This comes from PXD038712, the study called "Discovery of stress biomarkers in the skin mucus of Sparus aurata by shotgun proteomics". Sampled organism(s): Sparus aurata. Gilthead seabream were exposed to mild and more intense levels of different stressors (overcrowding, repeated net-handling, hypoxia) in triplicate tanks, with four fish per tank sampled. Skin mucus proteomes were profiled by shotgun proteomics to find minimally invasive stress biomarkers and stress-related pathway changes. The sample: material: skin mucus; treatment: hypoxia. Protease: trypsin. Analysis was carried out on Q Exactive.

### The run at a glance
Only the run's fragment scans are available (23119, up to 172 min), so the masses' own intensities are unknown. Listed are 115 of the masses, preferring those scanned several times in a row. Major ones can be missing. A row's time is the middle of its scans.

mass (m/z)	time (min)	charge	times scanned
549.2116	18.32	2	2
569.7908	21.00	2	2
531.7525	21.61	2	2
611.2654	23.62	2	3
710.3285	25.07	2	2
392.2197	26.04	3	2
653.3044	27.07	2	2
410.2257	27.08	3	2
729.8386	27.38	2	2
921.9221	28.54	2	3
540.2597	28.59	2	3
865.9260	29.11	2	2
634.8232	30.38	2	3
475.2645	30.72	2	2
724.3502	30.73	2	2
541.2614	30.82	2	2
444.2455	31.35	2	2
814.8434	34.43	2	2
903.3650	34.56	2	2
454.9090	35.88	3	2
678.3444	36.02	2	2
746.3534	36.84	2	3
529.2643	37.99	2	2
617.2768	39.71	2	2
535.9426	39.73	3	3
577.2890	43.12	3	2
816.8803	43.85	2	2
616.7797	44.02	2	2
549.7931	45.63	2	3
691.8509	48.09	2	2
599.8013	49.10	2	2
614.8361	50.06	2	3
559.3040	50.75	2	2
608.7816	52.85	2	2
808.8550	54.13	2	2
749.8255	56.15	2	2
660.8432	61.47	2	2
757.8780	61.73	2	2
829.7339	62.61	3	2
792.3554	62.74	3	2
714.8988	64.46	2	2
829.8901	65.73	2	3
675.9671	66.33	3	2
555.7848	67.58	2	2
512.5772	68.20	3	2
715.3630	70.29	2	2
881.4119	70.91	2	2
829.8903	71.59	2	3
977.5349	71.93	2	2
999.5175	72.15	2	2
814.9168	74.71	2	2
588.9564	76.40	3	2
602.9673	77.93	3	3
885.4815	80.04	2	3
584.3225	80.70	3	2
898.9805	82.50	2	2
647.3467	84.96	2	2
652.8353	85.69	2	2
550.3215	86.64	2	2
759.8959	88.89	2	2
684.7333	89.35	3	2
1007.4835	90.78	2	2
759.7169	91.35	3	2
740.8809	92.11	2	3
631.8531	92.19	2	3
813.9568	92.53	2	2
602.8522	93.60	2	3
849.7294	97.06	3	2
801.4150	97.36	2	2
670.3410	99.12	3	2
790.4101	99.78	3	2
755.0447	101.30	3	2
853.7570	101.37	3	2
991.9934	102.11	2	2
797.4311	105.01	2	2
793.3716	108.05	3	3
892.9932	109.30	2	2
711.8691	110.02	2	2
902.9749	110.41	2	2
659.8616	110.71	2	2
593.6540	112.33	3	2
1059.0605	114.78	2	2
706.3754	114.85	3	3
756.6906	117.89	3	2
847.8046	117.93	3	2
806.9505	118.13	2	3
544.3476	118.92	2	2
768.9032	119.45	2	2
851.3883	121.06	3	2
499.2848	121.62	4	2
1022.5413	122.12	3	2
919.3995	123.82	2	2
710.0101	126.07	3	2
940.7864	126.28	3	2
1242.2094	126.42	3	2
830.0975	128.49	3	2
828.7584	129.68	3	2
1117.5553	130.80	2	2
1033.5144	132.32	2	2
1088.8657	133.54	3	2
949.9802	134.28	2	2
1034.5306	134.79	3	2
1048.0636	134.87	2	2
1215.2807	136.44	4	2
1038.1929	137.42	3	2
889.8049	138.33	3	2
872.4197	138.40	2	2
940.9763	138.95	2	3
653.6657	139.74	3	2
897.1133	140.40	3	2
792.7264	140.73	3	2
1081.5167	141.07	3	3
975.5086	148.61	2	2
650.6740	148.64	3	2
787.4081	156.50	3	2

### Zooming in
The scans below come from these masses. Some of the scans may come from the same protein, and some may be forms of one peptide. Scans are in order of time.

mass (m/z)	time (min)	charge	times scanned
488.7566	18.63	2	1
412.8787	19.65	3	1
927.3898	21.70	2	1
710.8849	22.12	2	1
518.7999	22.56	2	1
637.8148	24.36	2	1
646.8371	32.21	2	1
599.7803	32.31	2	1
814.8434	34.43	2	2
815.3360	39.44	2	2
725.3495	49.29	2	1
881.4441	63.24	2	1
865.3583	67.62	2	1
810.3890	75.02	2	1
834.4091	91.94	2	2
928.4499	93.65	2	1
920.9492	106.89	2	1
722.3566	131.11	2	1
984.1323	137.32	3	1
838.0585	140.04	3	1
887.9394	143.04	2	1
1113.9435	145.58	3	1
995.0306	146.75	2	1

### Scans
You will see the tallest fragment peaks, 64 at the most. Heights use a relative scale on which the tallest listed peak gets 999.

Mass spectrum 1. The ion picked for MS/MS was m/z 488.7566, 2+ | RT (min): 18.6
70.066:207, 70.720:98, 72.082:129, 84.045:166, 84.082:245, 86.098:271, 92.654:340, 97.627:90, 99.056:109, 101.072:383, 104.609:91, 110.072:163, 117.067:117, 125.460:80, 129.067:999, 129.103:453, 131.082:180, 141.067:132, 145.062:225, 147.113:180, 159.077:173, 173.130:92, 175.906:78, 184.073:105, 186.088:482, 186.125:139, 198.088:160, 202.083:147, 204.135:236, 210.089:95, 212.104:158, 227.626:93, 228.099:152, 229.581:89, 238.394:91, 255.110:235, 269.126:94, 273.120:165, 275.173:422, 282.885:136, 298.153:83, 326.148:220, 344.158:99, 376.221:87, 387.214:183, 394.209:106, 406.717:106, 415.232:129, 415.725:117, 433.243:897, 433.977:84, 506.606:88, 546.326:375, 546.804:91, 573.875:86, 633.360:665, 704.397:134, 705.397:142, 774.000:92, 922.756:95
Peptide candidates:
1. AGGSASIGTAGK: 99%
Source protein: Calpastatin (cast, A0A671UB68)
Peak annotations:
imm(K-NH3) 84.08
imm(L/I) 86.10
a2 101.07
internal GS-CO 117.07
b2 129.07
y1-H2O 129.10
internal SA-CO 131.08
internal SA-H2O 141.07
internal GS 145.06
y1 147.11
internal SA 159.08
internal GGS-H2O 184.07
b3 186.09
y2-H2O 186.13
internal GGS 202.08
y2 204.14
b4-H2O 255.11
b4 273.12
y3 275.17
b5-H2O 326.15
b5 344.16
y4 376.22
y9-H2O++ 387.21
y5-H2O 415.23
y10-H2O++ 415.73
y5 433.24
y6 546.33
y7 633.36
y8 704.40

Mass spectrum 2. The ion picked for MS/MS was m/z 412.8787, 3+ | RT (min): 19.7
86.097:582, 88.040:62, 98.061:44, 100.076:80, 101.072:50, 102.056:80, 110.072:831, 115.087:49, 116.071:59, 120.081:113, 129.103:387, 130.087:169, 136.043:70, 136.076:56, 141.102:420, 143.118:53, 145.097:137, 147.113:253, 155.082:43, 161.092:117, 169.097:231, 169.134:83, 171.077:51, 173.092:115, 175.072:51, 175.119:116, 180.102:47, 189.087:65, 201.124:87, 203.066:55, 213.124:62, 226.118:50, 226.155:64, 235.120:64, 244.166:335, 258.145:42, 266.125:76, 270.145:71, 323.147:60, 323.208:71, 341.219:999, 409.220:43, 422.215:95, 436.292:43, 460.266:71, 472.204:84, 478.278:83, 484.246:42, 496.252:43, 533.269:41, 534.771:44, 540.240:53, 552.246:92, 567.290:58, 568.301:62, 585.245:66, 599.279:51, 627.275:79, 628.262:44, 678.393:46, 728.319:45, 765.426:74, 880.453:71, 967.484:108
Peptide candidates:
1. PATSDSSLHPPK: 90%
Peak annotations:
imm(L/I) 86.10
imm(D) 88.04
imm(H) 110.07
y1-H2O 129.10
y1-NH3 130.09
a2 141.10
internal AT-CO 145.10
y1 147.11
internal AT-H2O 155.08
internal TS-CO 161.09
b2 169.10
internal TS-H2O 171.08
internal AT 173.09
internal SS 175.07
internal TS 189.09
internal SL 201.12
internal SD 203.07
y2-H2O 226.16
internal HP 235.12
y2 244.17
b3 270.15
y3-H2O 323.21
y3 341.22
y4-H2O 460.27
b5 472.20
y4 478.28
y9++ 484.25
y10++ 534.77
b7-H2O 628.26
y6 678.39
y7 765.43
y8 880.45
y9 967.48

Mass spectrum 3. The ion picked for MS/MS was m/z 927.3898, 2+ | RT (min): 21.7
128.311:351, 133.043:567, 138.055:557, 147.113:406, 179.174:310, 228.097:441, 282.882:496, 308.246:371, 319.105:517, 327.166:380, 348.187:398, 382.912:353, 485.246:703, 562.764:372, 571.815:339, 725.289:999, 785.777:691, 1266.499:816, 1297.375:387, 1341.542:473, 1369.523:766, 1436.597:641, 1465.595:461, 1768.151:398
Peptide candidates:
1. TGC[Carbamidomethyl]VAVDQC[Carbamidomethyl]PC[Carbamidomethyl]VHNSK plus a sodium ion in place of a proton (+21.982 Da), site not determined: 40%
2. other: 60%
Source protein: VWFD domain-containing protein (A0A671UB16), if the peptide is right
Peak annotations:
imm(C(cam)) 133.04
y1 147.11
b3 319.11
y3 348.19
y4 485.25
b7 725.29
y10 1266.50
a12 1341.54
b12 1369.52
y12 1436.60

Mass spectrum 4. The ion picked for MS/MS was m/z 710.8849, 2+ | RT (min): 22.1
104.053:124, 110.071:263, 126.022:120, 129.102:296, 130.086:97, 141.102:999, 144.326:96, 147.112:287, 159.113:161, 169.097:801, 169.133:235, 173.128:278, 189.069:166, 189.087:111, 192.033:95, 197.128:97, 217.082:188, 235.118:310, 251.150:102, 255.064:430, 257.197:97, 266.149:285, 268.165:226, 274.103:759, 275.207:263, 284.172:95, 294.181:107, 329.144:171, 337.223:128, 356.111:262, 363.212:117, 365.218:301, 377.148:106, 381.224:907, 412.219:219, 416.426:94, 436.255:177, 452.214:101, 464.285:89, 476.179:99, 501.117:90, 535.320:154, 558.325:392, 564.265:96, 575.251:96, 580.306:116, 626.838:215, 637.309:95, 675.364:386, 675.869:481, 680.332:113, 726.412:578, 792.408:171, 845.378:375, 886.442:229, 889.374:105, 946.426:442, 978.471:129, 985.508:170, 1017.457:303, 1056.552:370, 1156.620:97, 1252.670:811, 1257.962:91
Peptide candidates:
1. APPVAVC[Carbamidomethyl]PAPADKK: 99%
Source protein: Calpastatin (cast, A0A671UB68)
Peak annotations:
y1-H2O 129.10
y1-NH3 130.09
a2 141.10
y1 147.11
b2 169.10
internal PV-CO 169.13
internal PV 197.13
y2-H2O 257.20
b3 266.15
internal PVA 268.17
y2 275.21
internal PPV 294.18
a4 337.22
b4 365.22
internal PADK 412.22
b5 436.26
internal PAPAD 452.21
internal PPVAV 464.29
b6 535.32
y5 558.33
internal PAPADK 580.31
y12++ 626.84
y13++ 675.36
y13++ iso1 675.87
y7 726.41
b8 792.41
y8 886.44
y9 985.51
y10 1056.55
y12 1252.67

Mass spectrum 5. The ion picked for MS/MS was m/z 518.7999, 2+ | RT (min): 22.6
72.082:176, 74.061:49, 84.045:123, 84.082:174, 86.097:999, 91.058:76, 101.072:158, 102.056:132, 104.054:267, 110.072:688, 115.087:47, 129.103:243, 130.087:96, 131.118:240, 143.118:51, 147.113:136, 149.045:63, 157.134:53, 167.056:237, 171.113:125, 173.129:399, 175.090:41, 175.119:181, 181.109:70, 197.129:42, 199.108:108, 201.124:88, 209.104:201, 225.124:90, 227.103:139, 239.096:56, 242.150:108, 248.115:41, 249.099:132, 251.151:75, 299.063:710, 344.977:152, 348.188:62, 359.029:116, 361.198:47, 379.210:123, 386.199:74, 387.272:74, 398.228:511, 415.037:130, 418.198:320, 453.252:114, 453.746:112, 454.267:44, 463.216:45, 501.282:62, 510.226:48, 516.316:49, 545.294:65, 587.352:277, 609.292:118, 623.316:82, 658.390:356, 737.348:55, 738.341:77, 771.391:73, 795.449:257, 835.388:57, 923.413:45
Peptide candidates:
1. LQHAAELVR: 99%
Source protein: Programmed cell death 6-interacting protein (pdcd6ip, A0A671U1Q6)
Peak annotations:
imm(V) 72.08
imm(E-H2O) 84.05
imm(L/I) 86.10
imm(Q) 101.07
imm(E) 102.06
imm(H) 110.07
y1 175.12
internal HA-CO 181.11
internal HA 209.10
b2-NH3 225.12
b2 242.15
b3-H2O 361.20
b3 379.21
y3 387.27
y7++ 398.23
y8-H2O++ 453.25
y8-NH3++ 453.75
y4 516.32
y5 587.35
y6 658.39
y7 795.45

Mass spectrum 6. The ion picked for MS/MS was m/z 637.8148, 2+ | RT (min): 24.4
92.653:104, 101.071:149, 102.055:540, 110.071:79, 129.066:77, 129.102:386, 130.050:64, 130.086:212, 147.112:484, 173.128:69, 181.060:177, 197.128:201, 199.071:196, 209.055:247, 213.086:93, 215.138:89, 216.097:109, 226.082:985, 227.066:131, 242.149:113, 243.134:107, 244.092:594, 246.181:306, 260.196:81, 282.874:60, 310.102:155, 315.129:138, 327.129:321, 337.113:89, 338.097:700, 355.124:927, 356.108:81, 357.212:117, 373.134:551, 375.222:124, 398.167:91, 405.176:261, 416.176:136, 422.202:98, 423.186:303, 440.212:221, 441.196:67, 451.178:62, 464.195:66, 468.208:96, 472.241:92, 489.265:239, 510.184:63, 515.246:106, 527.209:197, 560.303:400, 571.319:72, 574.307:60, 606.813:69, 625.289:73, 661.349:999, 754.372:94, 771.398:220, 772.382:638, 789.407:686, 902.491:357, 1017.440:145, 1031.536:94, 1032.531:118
Peptide candidates:
1. ENEIQTANEVK: 99%
Source protein: Kinesin-like protein (KIF5B, A0A671WMP3)
Peak annotations:
imm(Q) 101.07
a1 102.06
y1-H2O 129.10
y1-NH3 130.09
y1 147.11
internal EI-CO 215.14
a2 216.10
b2-H2O 226.08
b2-NH3 227.07
internal IQ 242.15
internal EI 243.13
b2 244.09
y2 246.18
internal ANE 315.13
b3-H2O 355.12
b3-NH3 356.11
y3-H2O 357.21
b3 373.13
y3 375.22
internal TANE 416.18
b4-H2O 468.21
y4-NH3 472.24
y4 489.27
y5 560.30
y6 661.35
y7-H2O 771.40
y7-NH3 772.38
y7 789.41
y8 902.49
y9 1031.54
y9 iso1 1032.53

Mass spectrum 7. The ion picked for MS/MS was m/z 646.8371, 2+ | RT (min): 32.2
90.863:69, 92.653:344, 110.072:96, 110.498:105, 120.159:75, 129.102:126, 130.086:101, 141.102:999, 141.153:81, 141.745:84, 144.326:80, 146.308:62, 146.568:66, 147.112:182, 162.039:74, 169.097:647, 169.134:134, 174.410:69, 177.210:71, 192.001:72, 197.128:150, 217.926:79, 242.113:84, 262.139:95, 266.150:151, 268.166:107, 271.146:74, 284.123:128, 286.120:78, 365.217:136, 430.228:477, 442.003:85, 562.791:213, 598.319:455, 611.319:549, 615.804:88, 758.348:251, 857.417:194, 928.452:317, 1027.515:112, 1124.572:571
Against scan 4, the neutral mass is about 128.10 Da lighter. Shared peaks include scan 4's b2, b3, b4 and y1. Shifted by that mass: scan 4's y5 to 430.23 (y4 here), y7 to 598.32 (y6 here), y8 to 758.35 (y7 here), y9 to 857.42 (y8 here), y10 to 928.45 (y9 here).
Peptide candidates:
1. APPVAVC[Carbamidomethyl]PAPADK: 99%
Source protein: Calpastatin (cast, A0A671UB68)
Peak annotations:
y1-H2O 129.10
y1-NH3 130.09
a2 141.10
y1 147.11
b2 169.10
internal PV-CO 169.13
internal PV 197.13
y2 262.14
b3 266.15
internal PVA 268.17
internal PAD 284.12
b4 365.22
y4 430.23
y11++ 562.79
y6 598.32
y12++ 611.32
y7 758.35
y8 857.42
y9 928.45
y10 1027.52
y11 1124.57

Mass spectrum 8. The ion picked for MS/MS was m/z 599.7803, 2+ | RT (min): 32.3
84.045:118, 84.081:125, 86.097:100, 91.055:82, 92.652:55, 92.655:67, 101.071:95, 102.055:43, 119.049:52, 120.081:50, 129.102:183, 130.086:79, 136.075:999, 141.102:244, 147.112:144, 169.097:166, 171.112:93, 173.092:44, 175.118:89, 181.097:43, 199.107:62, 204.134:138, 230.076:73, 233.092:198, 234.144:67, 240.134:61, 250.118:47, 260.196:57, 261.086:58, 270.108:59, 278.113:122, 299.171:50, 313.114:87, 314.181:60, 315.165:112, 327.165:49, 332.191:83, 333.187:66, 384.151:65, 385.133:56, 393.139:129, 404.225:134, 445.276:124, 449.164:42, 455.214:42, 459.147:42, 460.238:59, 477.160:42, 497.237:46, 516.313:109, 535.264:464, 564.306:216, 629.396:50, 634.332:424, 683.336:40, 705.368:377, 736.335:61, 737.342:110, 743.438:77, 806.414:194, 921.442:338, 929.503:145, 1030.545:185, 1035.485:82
Peptide candidates:
1. YNDTAVMAASR: 99%
Source protein: Deoxycytidylate deaminase (A0A671XA58)
Peak annotations:
imm(Y) 136.08
internal AV 171.11
internal TA 173.09
y1 175.12
internal ND 230.08
a2 250.12
b2-NH3 261.09
b2 278.11
y3 333.19
b3 393.14
y4 404.23
b4-NH3 477.16
y5 535.26
y6 634.33
y7 705.37
y8 806.41
y9 921.44
y10 1035.49
Likely interfering peptide: APTGENLALQGK (2+, m/z 599.82): y1 147.11, b2 169.10, y2 204.13, b4 327.17, y3 332.19, y4 445.28, y5 516.31, y6 629.40, b7 683.34, y7 743.44, y9 929.50, y10 1030.55

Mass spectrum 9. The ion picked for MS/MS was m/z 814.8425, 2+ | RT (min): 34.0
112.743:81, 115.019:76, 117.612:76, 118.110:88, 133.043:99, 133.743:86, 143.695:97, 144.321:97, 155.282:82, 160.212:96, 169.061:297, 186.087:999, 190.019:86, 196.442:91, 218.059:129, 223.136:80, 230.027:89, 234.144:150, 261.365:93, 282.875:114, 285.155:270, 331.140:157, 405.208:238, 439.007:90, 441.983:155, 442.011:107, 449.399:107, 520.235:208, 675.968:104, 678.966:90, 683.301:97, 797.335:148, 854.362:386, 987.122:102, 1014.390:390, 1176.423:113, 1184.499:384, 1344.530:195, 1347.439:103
Peptide candidates:
1. GQVC[Carbamidomethyl]GLC[Carbamidomethyl]GNYDGNSK: 99%
Source protein: VWFD domain-containing protein (A0A671UB16)
Peak annotations:
imm(C(cam)) 133.04
b2-NH3 169.06
b2 186.09
internal C[Carbamidomethyl]G 218.06
y2 234.14
b3 285.16
internal C[Carbamidomethyl]GL 331.14
y4 405.21
y5 520.24
y6 683.30
y7 797.34
y8 854.36
y9 1014.39
y11 1184.50
y12 1344.53

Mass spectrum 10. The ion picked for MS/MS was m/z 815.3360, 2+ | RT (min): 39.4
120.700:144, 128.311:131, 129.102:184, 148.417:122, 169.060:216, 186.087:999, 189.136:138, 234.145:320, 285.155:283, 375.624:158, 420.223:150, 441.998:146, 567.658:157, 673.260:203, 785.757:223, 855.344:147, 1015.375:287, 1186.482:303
Against scan 9, this peptide measures about 0.99 Da heavier. The peaks in common include scan 9's b2, b3 and y2. Shifted by that mass: that scan's y8 to 855.34, y9 to 1015.38.
Peptide candidates:
1. GQVC[Carbamidomethyl]GLC[Carbamidomethyl]GNYDGN[Deamidated]SK: 70%
2. GQVC[Carbamidomethyl]GLC[Carbamidomethyl]GN[Deamidated]YDGNSK: 15%
Same sequence; the site is what is uncertain.
Source protein: VWFD domain-containing protein (A0A671UB16)
Peak annotations (first sequence):
y1-H2O 129.10
b2-NH3 169.06
b2 186.09
y2 234.15
b3 285.16
y12++ 673.26
y8 855.34
y9 1015.38

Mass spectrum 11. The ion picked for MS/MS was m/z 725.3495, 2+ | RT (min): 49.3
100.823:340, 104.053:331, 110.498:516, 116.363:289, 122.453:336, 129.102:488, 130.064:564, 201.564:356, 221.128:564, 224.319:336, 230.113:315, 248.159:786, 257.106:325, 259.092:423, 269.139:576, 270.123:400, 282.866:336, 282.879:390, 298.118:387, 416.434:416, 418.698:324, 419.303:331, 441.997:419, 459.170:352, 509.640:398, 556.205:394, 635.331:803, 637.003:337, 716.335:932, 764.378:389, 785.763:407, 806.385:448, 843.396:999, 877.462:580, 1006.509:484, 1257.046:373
Peptide candidates:
1. QWEELEGTTQTK: 90%
Source protein: Spectrin beta chain (SPTBN2, A0A671YL46)
Peak annotations:
y1-H2O 129.10
y2 248.16
b2-NH3 298.12
b4-NH3 556.21
y6 635.33
parent-H2O++ 716.34
y7 764.38
y8 877.46
y9 1006.51

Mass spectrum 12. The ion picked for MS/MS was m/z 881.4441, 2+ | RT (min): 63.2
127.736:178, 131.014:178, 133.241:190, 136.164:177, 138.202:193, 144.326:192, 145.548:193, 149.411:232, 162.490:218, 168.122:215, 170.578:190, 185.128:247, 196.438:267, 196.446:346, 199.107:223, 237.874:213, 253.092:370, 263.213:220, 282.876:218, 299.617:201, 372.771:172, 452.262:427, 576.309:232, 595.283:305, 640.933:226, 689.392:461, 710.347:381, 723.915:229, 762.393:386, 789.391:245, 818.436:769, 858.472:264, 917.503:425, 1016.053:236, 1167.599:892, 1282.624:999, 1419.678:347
Peptide candidates:
1. LASAHDSYVEISSNLR: 99%
Source protein: Programmed cell death 6-interacting protein (pdcd6ip, A0A671U1Q6)
Peak annotations:
b2 185.13
internal HD 253.09
y5 576.31
b6 595.28
y6 689.39
y12++ 710.35
y7 818.44
y8 917.50
y10 1167.60
y11 1282.62
y12 1419.68

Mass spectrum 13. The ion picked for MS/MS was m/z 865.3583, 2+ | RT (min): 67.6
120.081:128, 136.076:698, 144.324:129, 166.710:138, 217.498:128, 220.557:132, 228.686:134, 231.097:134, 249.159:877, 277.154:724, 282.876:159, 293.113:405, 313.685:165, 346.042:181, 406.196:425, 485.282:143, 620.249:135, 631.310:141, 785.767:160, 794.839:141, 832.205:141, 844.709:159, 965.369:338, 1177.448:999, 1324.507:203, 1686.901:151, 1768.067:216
Peptide candidates:
1. IYEFPDTEDDEDNK: 90%
Source protein: Septin (LOC115586257, A0A671WH03)
Peak annotations:
imm(F) 120.08
imm(Y) 136.08
internal TE 231.10
a2 249.16
b2 277.15
internal YE 293.11
b3 406.20
y5 620.25
y8 965.37
y10 1177.45
y11 1324.51

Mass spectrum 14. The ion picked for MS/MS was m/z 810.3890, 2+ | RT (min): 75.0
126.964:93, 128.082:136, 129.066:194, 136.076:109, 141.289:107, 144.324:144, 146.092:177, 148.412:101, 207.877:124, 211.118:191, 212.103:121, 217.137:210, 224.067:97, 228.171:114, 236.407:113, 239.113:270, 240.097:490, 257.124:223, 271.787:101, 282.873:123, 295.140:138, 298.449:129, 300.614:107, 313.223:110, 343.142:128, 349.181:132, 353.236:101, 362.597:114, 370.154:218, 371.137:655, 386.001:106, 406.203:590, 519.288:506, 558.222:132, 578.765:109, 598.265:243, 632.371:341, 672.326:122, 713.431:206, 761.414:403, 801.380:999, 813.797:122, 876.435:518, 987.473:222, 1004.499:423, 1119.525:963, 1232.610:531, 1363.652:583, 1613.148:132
Peptide candidates:
1. QQMLDQDELLGSSR: 99%
Source protein: Kinesin-like protein (KIF5B, A0A671WMP3)
Peak annotations:
b2-H2O 239.11
b2-NH3 240.10
b2 257.12
y3 349.18
b3-H2O 370.15
b3-NH3 371.14
y4 406.20
y5 519.29
b5-H2O 598.27
y6 632.37
y7 761.41
parent-H2O++ 801.38
y8 876.44
y9-NH3 987.47
y9 1004.50
y10 1119.53
y11 1232.61
y12 1363.65

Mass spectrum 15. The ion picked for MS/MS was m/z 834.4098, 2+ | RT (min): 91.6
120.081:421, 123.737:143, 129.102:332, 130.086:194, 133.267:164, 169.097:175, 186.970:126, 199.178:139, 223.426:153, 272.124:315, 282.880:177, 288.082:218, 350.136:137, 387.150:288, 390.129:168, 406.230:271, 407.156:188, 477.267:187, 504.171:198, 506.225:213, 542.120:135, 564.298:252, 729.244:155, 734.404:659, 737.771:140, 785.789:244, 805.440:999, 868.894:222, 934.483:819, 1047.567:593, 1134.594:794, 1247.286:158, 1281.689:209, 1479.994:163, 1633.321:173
Peptide candidates:
1. VGDDFSLEAGLSASTAK: 99%
Source protein: Calpastatin (cast, A0A671UB68)
Peak annotations:
imm(F) 120.08
a2 129.10
y1-NH3 130.09
b3 272.12
internal GDD 288.08
internal DFS 350.14
b4 387.15
y4 406.23
y5 477.27
y6 564.30
y8 734.40
y9 805.44
y10 934.48
y11 1047.57
y12 1134.59

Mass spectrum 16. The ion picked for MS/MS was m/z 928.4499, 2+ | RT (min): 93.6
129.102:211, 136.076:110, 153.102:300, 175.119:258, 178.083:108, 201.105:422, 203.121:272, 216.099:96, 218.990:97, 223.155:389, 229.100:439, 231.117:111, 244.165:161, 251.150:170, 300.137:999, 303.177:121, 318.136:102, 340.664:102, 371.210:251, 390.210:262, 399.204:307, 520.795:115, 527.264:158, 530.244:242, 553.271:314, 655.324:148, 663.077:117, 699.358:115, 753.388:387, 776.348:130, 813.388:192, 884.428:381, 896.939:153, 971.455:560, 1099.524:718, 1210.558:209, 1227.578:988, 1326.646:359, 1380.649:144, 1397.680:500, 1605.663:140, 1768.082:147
Peptide candidates:
1. MVPMAVQQSMSIYSQR: 99%
Source protein: Programmed cell death 6-interacting protein (pdcd6ip, A0A671U1Q6)
Peak annotations:
imm(Y) 136.08
y1 175.12
internal PM-CO 201.11
a2 203.12
internal QS 216.10
internal PM 229.10
b2 231.12
internal PMA 300.14
y2 303.18
y3 390.21
internal VPMA 399.20
internal PMAVQ 527.26
b5 530.24
y4 553.27
internal PMAVQQ 655.32
y6 753.39
y14++ 813.39
y7 884.43
y8 971.46
y9 1099.52
y10-NH3 1210.56
y10 1227.58
y11 1326.65
y12-NH3 1380.65
y12 1397.68

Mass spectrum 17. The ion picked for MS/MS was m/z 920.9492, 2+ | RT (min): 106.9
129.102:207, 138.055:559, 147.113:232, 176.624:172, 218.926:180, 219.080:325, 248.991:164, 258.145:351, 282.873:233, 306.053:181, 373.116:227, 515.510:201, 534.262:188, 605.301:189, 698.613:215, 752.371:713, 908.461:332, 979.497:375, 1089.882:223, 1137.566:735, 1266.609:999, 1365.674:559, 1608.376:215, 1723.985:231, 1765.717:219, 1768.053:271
Peptide candidates:
1. AM[Oxidation]SGLVEGTAGVFANSWK: 99%
Source protein: VWFD domain-containing protein (A0A671UB16)
Peak annotations:
y1-H2O 129.10
y1 147.11
b2 219.08
internal SGL 258.15
y4 534.26
y5 605.30
y6 752.37
y8 908.46
y9 979.50
y11 1137.57
y12 1266.61
y13 1365.67

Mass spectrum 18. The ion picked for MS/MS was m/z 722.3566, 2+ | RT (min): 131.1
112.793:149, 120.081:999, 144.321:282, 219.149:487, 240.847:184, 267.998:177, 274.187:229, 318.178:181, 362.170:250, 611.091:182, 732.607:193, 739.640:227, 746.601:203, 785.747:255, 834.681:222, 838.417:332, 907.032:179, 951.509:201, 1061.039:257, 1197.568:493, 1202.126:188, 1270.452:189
Peptide candidates:
1. FVDMLTNWYVR: 99%
Source protein: Isoleucine--tRNA ligase, cytoplasmic (IARS1, A0A671U5C9)
Peak annotations:
imm(F) 120.08
a2 219.15
y2 274.19
b3 362.17
y6 838.42
y7 951.51
y9 1197.57

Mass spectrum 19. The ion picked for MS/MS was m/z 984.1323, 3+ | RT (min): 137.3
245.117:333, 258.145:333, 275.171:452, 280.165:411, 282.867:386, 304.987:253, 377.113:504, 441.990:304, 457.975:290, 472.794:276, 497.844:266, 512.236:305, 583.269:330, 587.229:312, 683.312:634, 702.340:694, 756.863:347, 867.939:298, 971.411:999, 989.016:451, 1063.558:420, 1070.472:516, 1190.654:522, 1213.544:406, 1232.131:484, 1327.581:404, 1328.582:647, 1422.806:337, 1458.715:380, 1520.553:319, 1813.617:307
Peptide candidates:
1. SASN[Deamidated]GIPYHGEVPISLGEAVC[Carbamidomethyl]EVASDYK: 60%
2. other: 40%
Source protein: Spectrin beta chain (SPTBN2, A0A671YL46), if the peptide is right
Peak annotations:
internal SLG 258.15
y4 512.24
y5 583.27
internal PYHGEV 683.31
y8 971.41
y9 1070.47
b12 1213.54
y12 1327.58
y12 iso1 1328.58

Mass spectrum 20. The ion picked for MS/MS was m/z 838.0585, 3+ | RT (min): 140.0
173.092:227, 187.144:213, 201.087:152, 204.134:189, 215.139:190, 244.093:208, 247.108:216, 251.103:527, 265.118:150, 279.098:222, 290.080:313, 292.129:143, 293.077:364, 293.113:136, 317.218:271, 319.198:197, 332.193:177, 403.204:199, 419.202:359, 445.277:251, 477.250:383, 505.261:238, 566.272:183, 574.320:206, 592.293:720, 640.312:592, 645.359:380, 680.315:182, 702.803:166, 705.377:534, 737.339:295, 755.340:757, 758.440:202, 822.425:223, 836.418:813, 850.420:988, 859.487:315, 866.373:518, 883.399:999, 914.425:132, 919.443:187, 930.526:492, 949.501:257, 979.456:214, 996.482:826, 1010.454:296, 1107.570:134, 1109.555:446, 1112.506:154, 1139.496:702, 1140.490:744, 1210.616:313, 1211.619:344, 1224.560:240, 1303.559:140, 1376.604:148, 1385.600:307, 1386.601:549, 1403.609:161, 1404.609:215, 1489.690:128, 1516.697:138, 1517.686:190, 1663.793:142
Peptide candidates:
1. RFDFNGLC[Carbamidomethyl]EYTLLQDYC[Carbamidomethyl]GIK: 99%
Source protein: VWFD domain-containing protein (A0A671UB16)
Peak annotations:
internal TL-CO 187.14
internal TL 215.14
internal QD 244.09
internal YT-H2O 247.11
internal DY-CO 251.10
internal YT 265.12
internal DY 279.10
internal C[Carbamidomethyl]E 290.08
internal EY 293.11
y3 317.22
b3 419.20
y4 477.25
b4 566.27
y5 640.31
b5 680.32
b6 737.34
y6 755.34
a7 822.43
b7 850.42
y7-NH3 866.37
y7 883.40
y8-NH3 979.46
y8 996.48
b8 1010.45
b9 1139.50
b9 iso1 1140.49
y10 1210.62
y10 iso1 1211.62
b11-H2O 1385.60
b11 1403.61
b11 iso1 1404.61
b12 1516.70

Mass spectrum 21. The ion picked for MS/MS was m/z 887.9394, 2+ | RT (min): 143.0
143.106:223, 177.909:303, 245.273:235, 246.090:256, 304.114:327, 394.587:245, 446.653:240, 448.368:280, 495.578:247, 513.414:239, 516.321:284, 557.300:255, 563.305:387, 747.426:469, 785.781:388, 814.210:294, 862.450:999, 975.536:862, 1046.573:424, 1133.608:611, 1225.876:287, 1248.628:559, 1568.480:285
Peptide candidates:
1. [Gln->pyro-Glu]-QLSGGTDSALDALSDTLK: 90%
Source protein: Calpastatin (cast, A0A671UB68)
Peak annotations:
internal TDS 304.11
y5 563.31
y7 747.43
y8 862.45
y9 975.54
y10 1046.57
y11 1133.61
y12 1248.63

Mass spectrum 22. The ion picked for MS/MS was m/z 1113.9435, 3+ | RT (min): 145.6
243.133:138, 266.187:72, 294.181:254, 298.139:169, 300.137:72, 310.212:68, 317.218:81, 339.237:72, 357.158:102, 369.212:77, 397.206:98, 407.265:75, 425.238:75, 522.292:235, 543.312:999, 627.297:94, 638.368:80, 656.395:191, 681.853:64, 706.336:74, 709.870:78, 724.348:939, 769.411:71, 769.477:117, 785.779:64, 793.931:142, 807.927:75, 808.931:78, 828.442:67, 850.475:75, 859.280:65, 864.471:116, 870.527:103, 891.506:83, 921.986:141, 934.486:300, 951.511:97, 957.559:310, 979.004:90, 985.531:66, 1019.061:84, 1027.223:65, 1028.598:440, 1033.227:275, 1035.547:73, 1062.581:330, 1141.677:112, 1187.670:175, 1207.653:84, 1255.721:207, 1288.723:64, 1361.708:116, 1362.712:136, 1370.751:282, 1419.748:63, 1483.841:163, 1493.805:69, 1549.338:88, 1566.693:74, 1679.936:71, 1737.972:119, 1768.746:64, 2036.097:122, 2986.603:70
Peptide candidates:
1. LEPPVLDSDPLKPMAGPVLDNLASTLLPEAVK: 99%
Source protein: Calpastatin (cast, A0A671UB68)
Peak annotations:
b2 243.13
internal PPV 294.18
internal PEA 298.14
internal PMA 300.14
internal PVL 310.21
y3 317.22
internal PLK 339.24
internal PMAG 357.16
internal PEAV 397.21
internal PPVL 407.27
internal PVLD 425.24
internal PPVLD 522.29
y5 543.31
internal PVLDSD 627.30
internal PLKPMA 638.37
y6 656.40
y7 769.48
y8 870.53
y9 957.56
b19++ 985.53
y10 1028.60
y30+++ 1033.23
y11 1141.68
y23++ 1187.67
y12 1255.72
y13 1370.75
y14 1483.84
y30++ 1549.34
y16 1679.94
y20 2036.10

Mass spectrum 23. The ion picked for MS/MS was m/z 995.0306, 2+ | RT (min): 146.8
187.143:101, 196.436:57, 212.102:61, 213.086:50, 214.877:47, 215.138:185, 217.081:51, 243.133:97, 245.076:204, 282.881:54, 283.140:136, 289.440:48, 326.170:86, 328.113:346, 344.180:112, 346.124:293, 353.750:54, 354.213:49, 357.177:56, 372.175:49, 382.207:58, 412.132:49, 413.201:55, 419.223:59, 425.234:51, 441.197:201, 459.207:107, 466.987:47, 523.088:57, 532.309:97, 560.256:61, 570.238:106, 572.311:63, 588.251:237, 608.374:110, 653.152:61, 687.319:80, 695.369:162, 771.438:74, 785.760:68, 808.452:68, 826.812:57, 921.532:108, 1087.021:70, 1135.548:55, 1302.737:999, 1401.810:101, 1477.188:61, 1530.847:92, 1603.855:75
Peptide candidates:
1. DETLEVPNAVLLYLTGNK: 99%
Source protein: 5'-nucleotidase (NT5C3B, A0A671XPD1)
Peak annotations:
internal TL-CO 187.14
internal PN 212.10
internal TL 215.14
a2 217.08
internal LE 243.13
b2 245.08
internal PNA 283.14
internal EVP 326.17
b3-H2O 328.11
internal ETL 344.18
b3 346.12
internal VPNA 382.21
y4 419.22
b4-H2O 441.20
b4 459.21
y5 532.31
a5 560.26
b5-H2O 570.24
b5 588.25
internal PNAVLL 608.37
b6 687.32
y6 695.37
y7 808.45
y8 921.53
y12 1302.74
y13 1401.81
y14 1530.85

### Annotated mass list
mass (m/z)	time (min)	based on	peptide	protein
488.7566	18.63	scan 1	AGGSASIGTAGK	cast
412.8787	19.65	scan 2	PATSDSSLHPPK	-
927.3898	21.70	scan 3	TGC[Carbamidomethyl]VAVDQC[Carbamidomethyl]PC[Carbamidomethyl]VHNSK, carrying a sodium ion in place of a proton (+21.982 Da) at an undetermined site (only a guess)	VWFD domain-containing protein (A0A671UB16), if the peptide is right
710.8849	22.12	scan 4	APPVAVC[Carbamidomethyl]PAPADKK	cast
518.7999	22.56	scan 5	LQHAAELVR	pdcd6ip
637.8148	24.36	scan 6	ENEIQTANEVK	KIF5B
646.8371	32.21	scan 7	APPVAVC[Carbamidomethyl]PAPADK	cast
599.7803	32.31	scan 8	YNDTAVMAASR	Deoxycytidylate deaminase (A0A671XA58)
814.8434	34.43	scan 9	GQVC[Carbamidomethyl]GLC[Carbamidomethyl]GNYDGNSK	VWFD domain-containing protein (A0A671UB16)
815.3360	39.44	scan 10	GQVC[Carbamidomethyl]GLC[Carbamidomethyl]GNYDGN[Deamidated]SK (site uncertain)	VWFD domain-containing protein (A0A671UB16)
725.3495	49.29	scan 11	QWEELEGTTQTK	SPTBN2
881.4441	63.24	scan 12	LASAHDSYVEISSNLR	pdcd6ip
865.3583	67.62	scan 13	IYEFPDTEDDEDNK	Septin (A0A671WH03)
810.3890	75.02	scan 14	QQMLDQDELLGSSR	KIF5B
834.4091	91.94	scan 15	VGDDFSLEAGLSASTAK	cast
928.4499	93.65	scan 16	MVPMAVQQSMSIYSQR	pdcd6ip
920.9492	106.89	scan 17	AM[Oxidation]SGLVEGTAGVFANSWK	VWFD domain-containing protein (A0A671UB16)
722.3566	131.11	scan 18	FVDMLTNWYVR	IARS1
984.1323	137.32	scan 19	SASN[Deamidated]GIPYHGEVPISLGEAVC[Carbamidomethyl]EVASDYK (uncertain)	SPTBN2, if the peptide is right
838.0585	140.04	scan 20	RFDFNGLC[Carbamidomethyl]EYTLLQDYC[Carbamidomethyl]GIK	VWFD domain-containing protein (A0A671UB16)
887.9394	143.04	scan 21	[Gln->pyro-Glu]-QLSGGTDSALDALSDTLK	cast
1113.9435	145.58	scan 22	LEPPVLDSDPLKPMAGPVLDNLASTLLPEAVK	cast
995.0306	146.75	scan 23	DETLEVPNAVLLYLTGNK	NT5C3B

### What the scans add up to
- Scans 1, 4, 7, 15, 21 and 22: 6 peptides of Calpastatin (cast, A0A671UB68). These scans cover residues 94-105, 459-472, 478-494, 849-866 and 965-996 of its 1045 residues.
- Scans 5, 12 and 16: 3 peptides of Programmed cell death 6-interacting protein (pdcd6ip, A0A671U1Q6). These scans cover residues 276-284, 357-372 and 655-670 of its 935 residues.
- Scans 6 and 14: 2 peptides of Kinesin-like protein (KIF5B, A0A671WMP3). These scans cover residues 449-462 and 686-696 of its 963 residues.
- Scans 9, 10, 17 and 20: 3 peptides of VWFD domain-containing protein (A0A671UB16). These scans cover residues 466-483, 800-819 and 905-919 of its 1468 residues. Scan 3 may belong here too.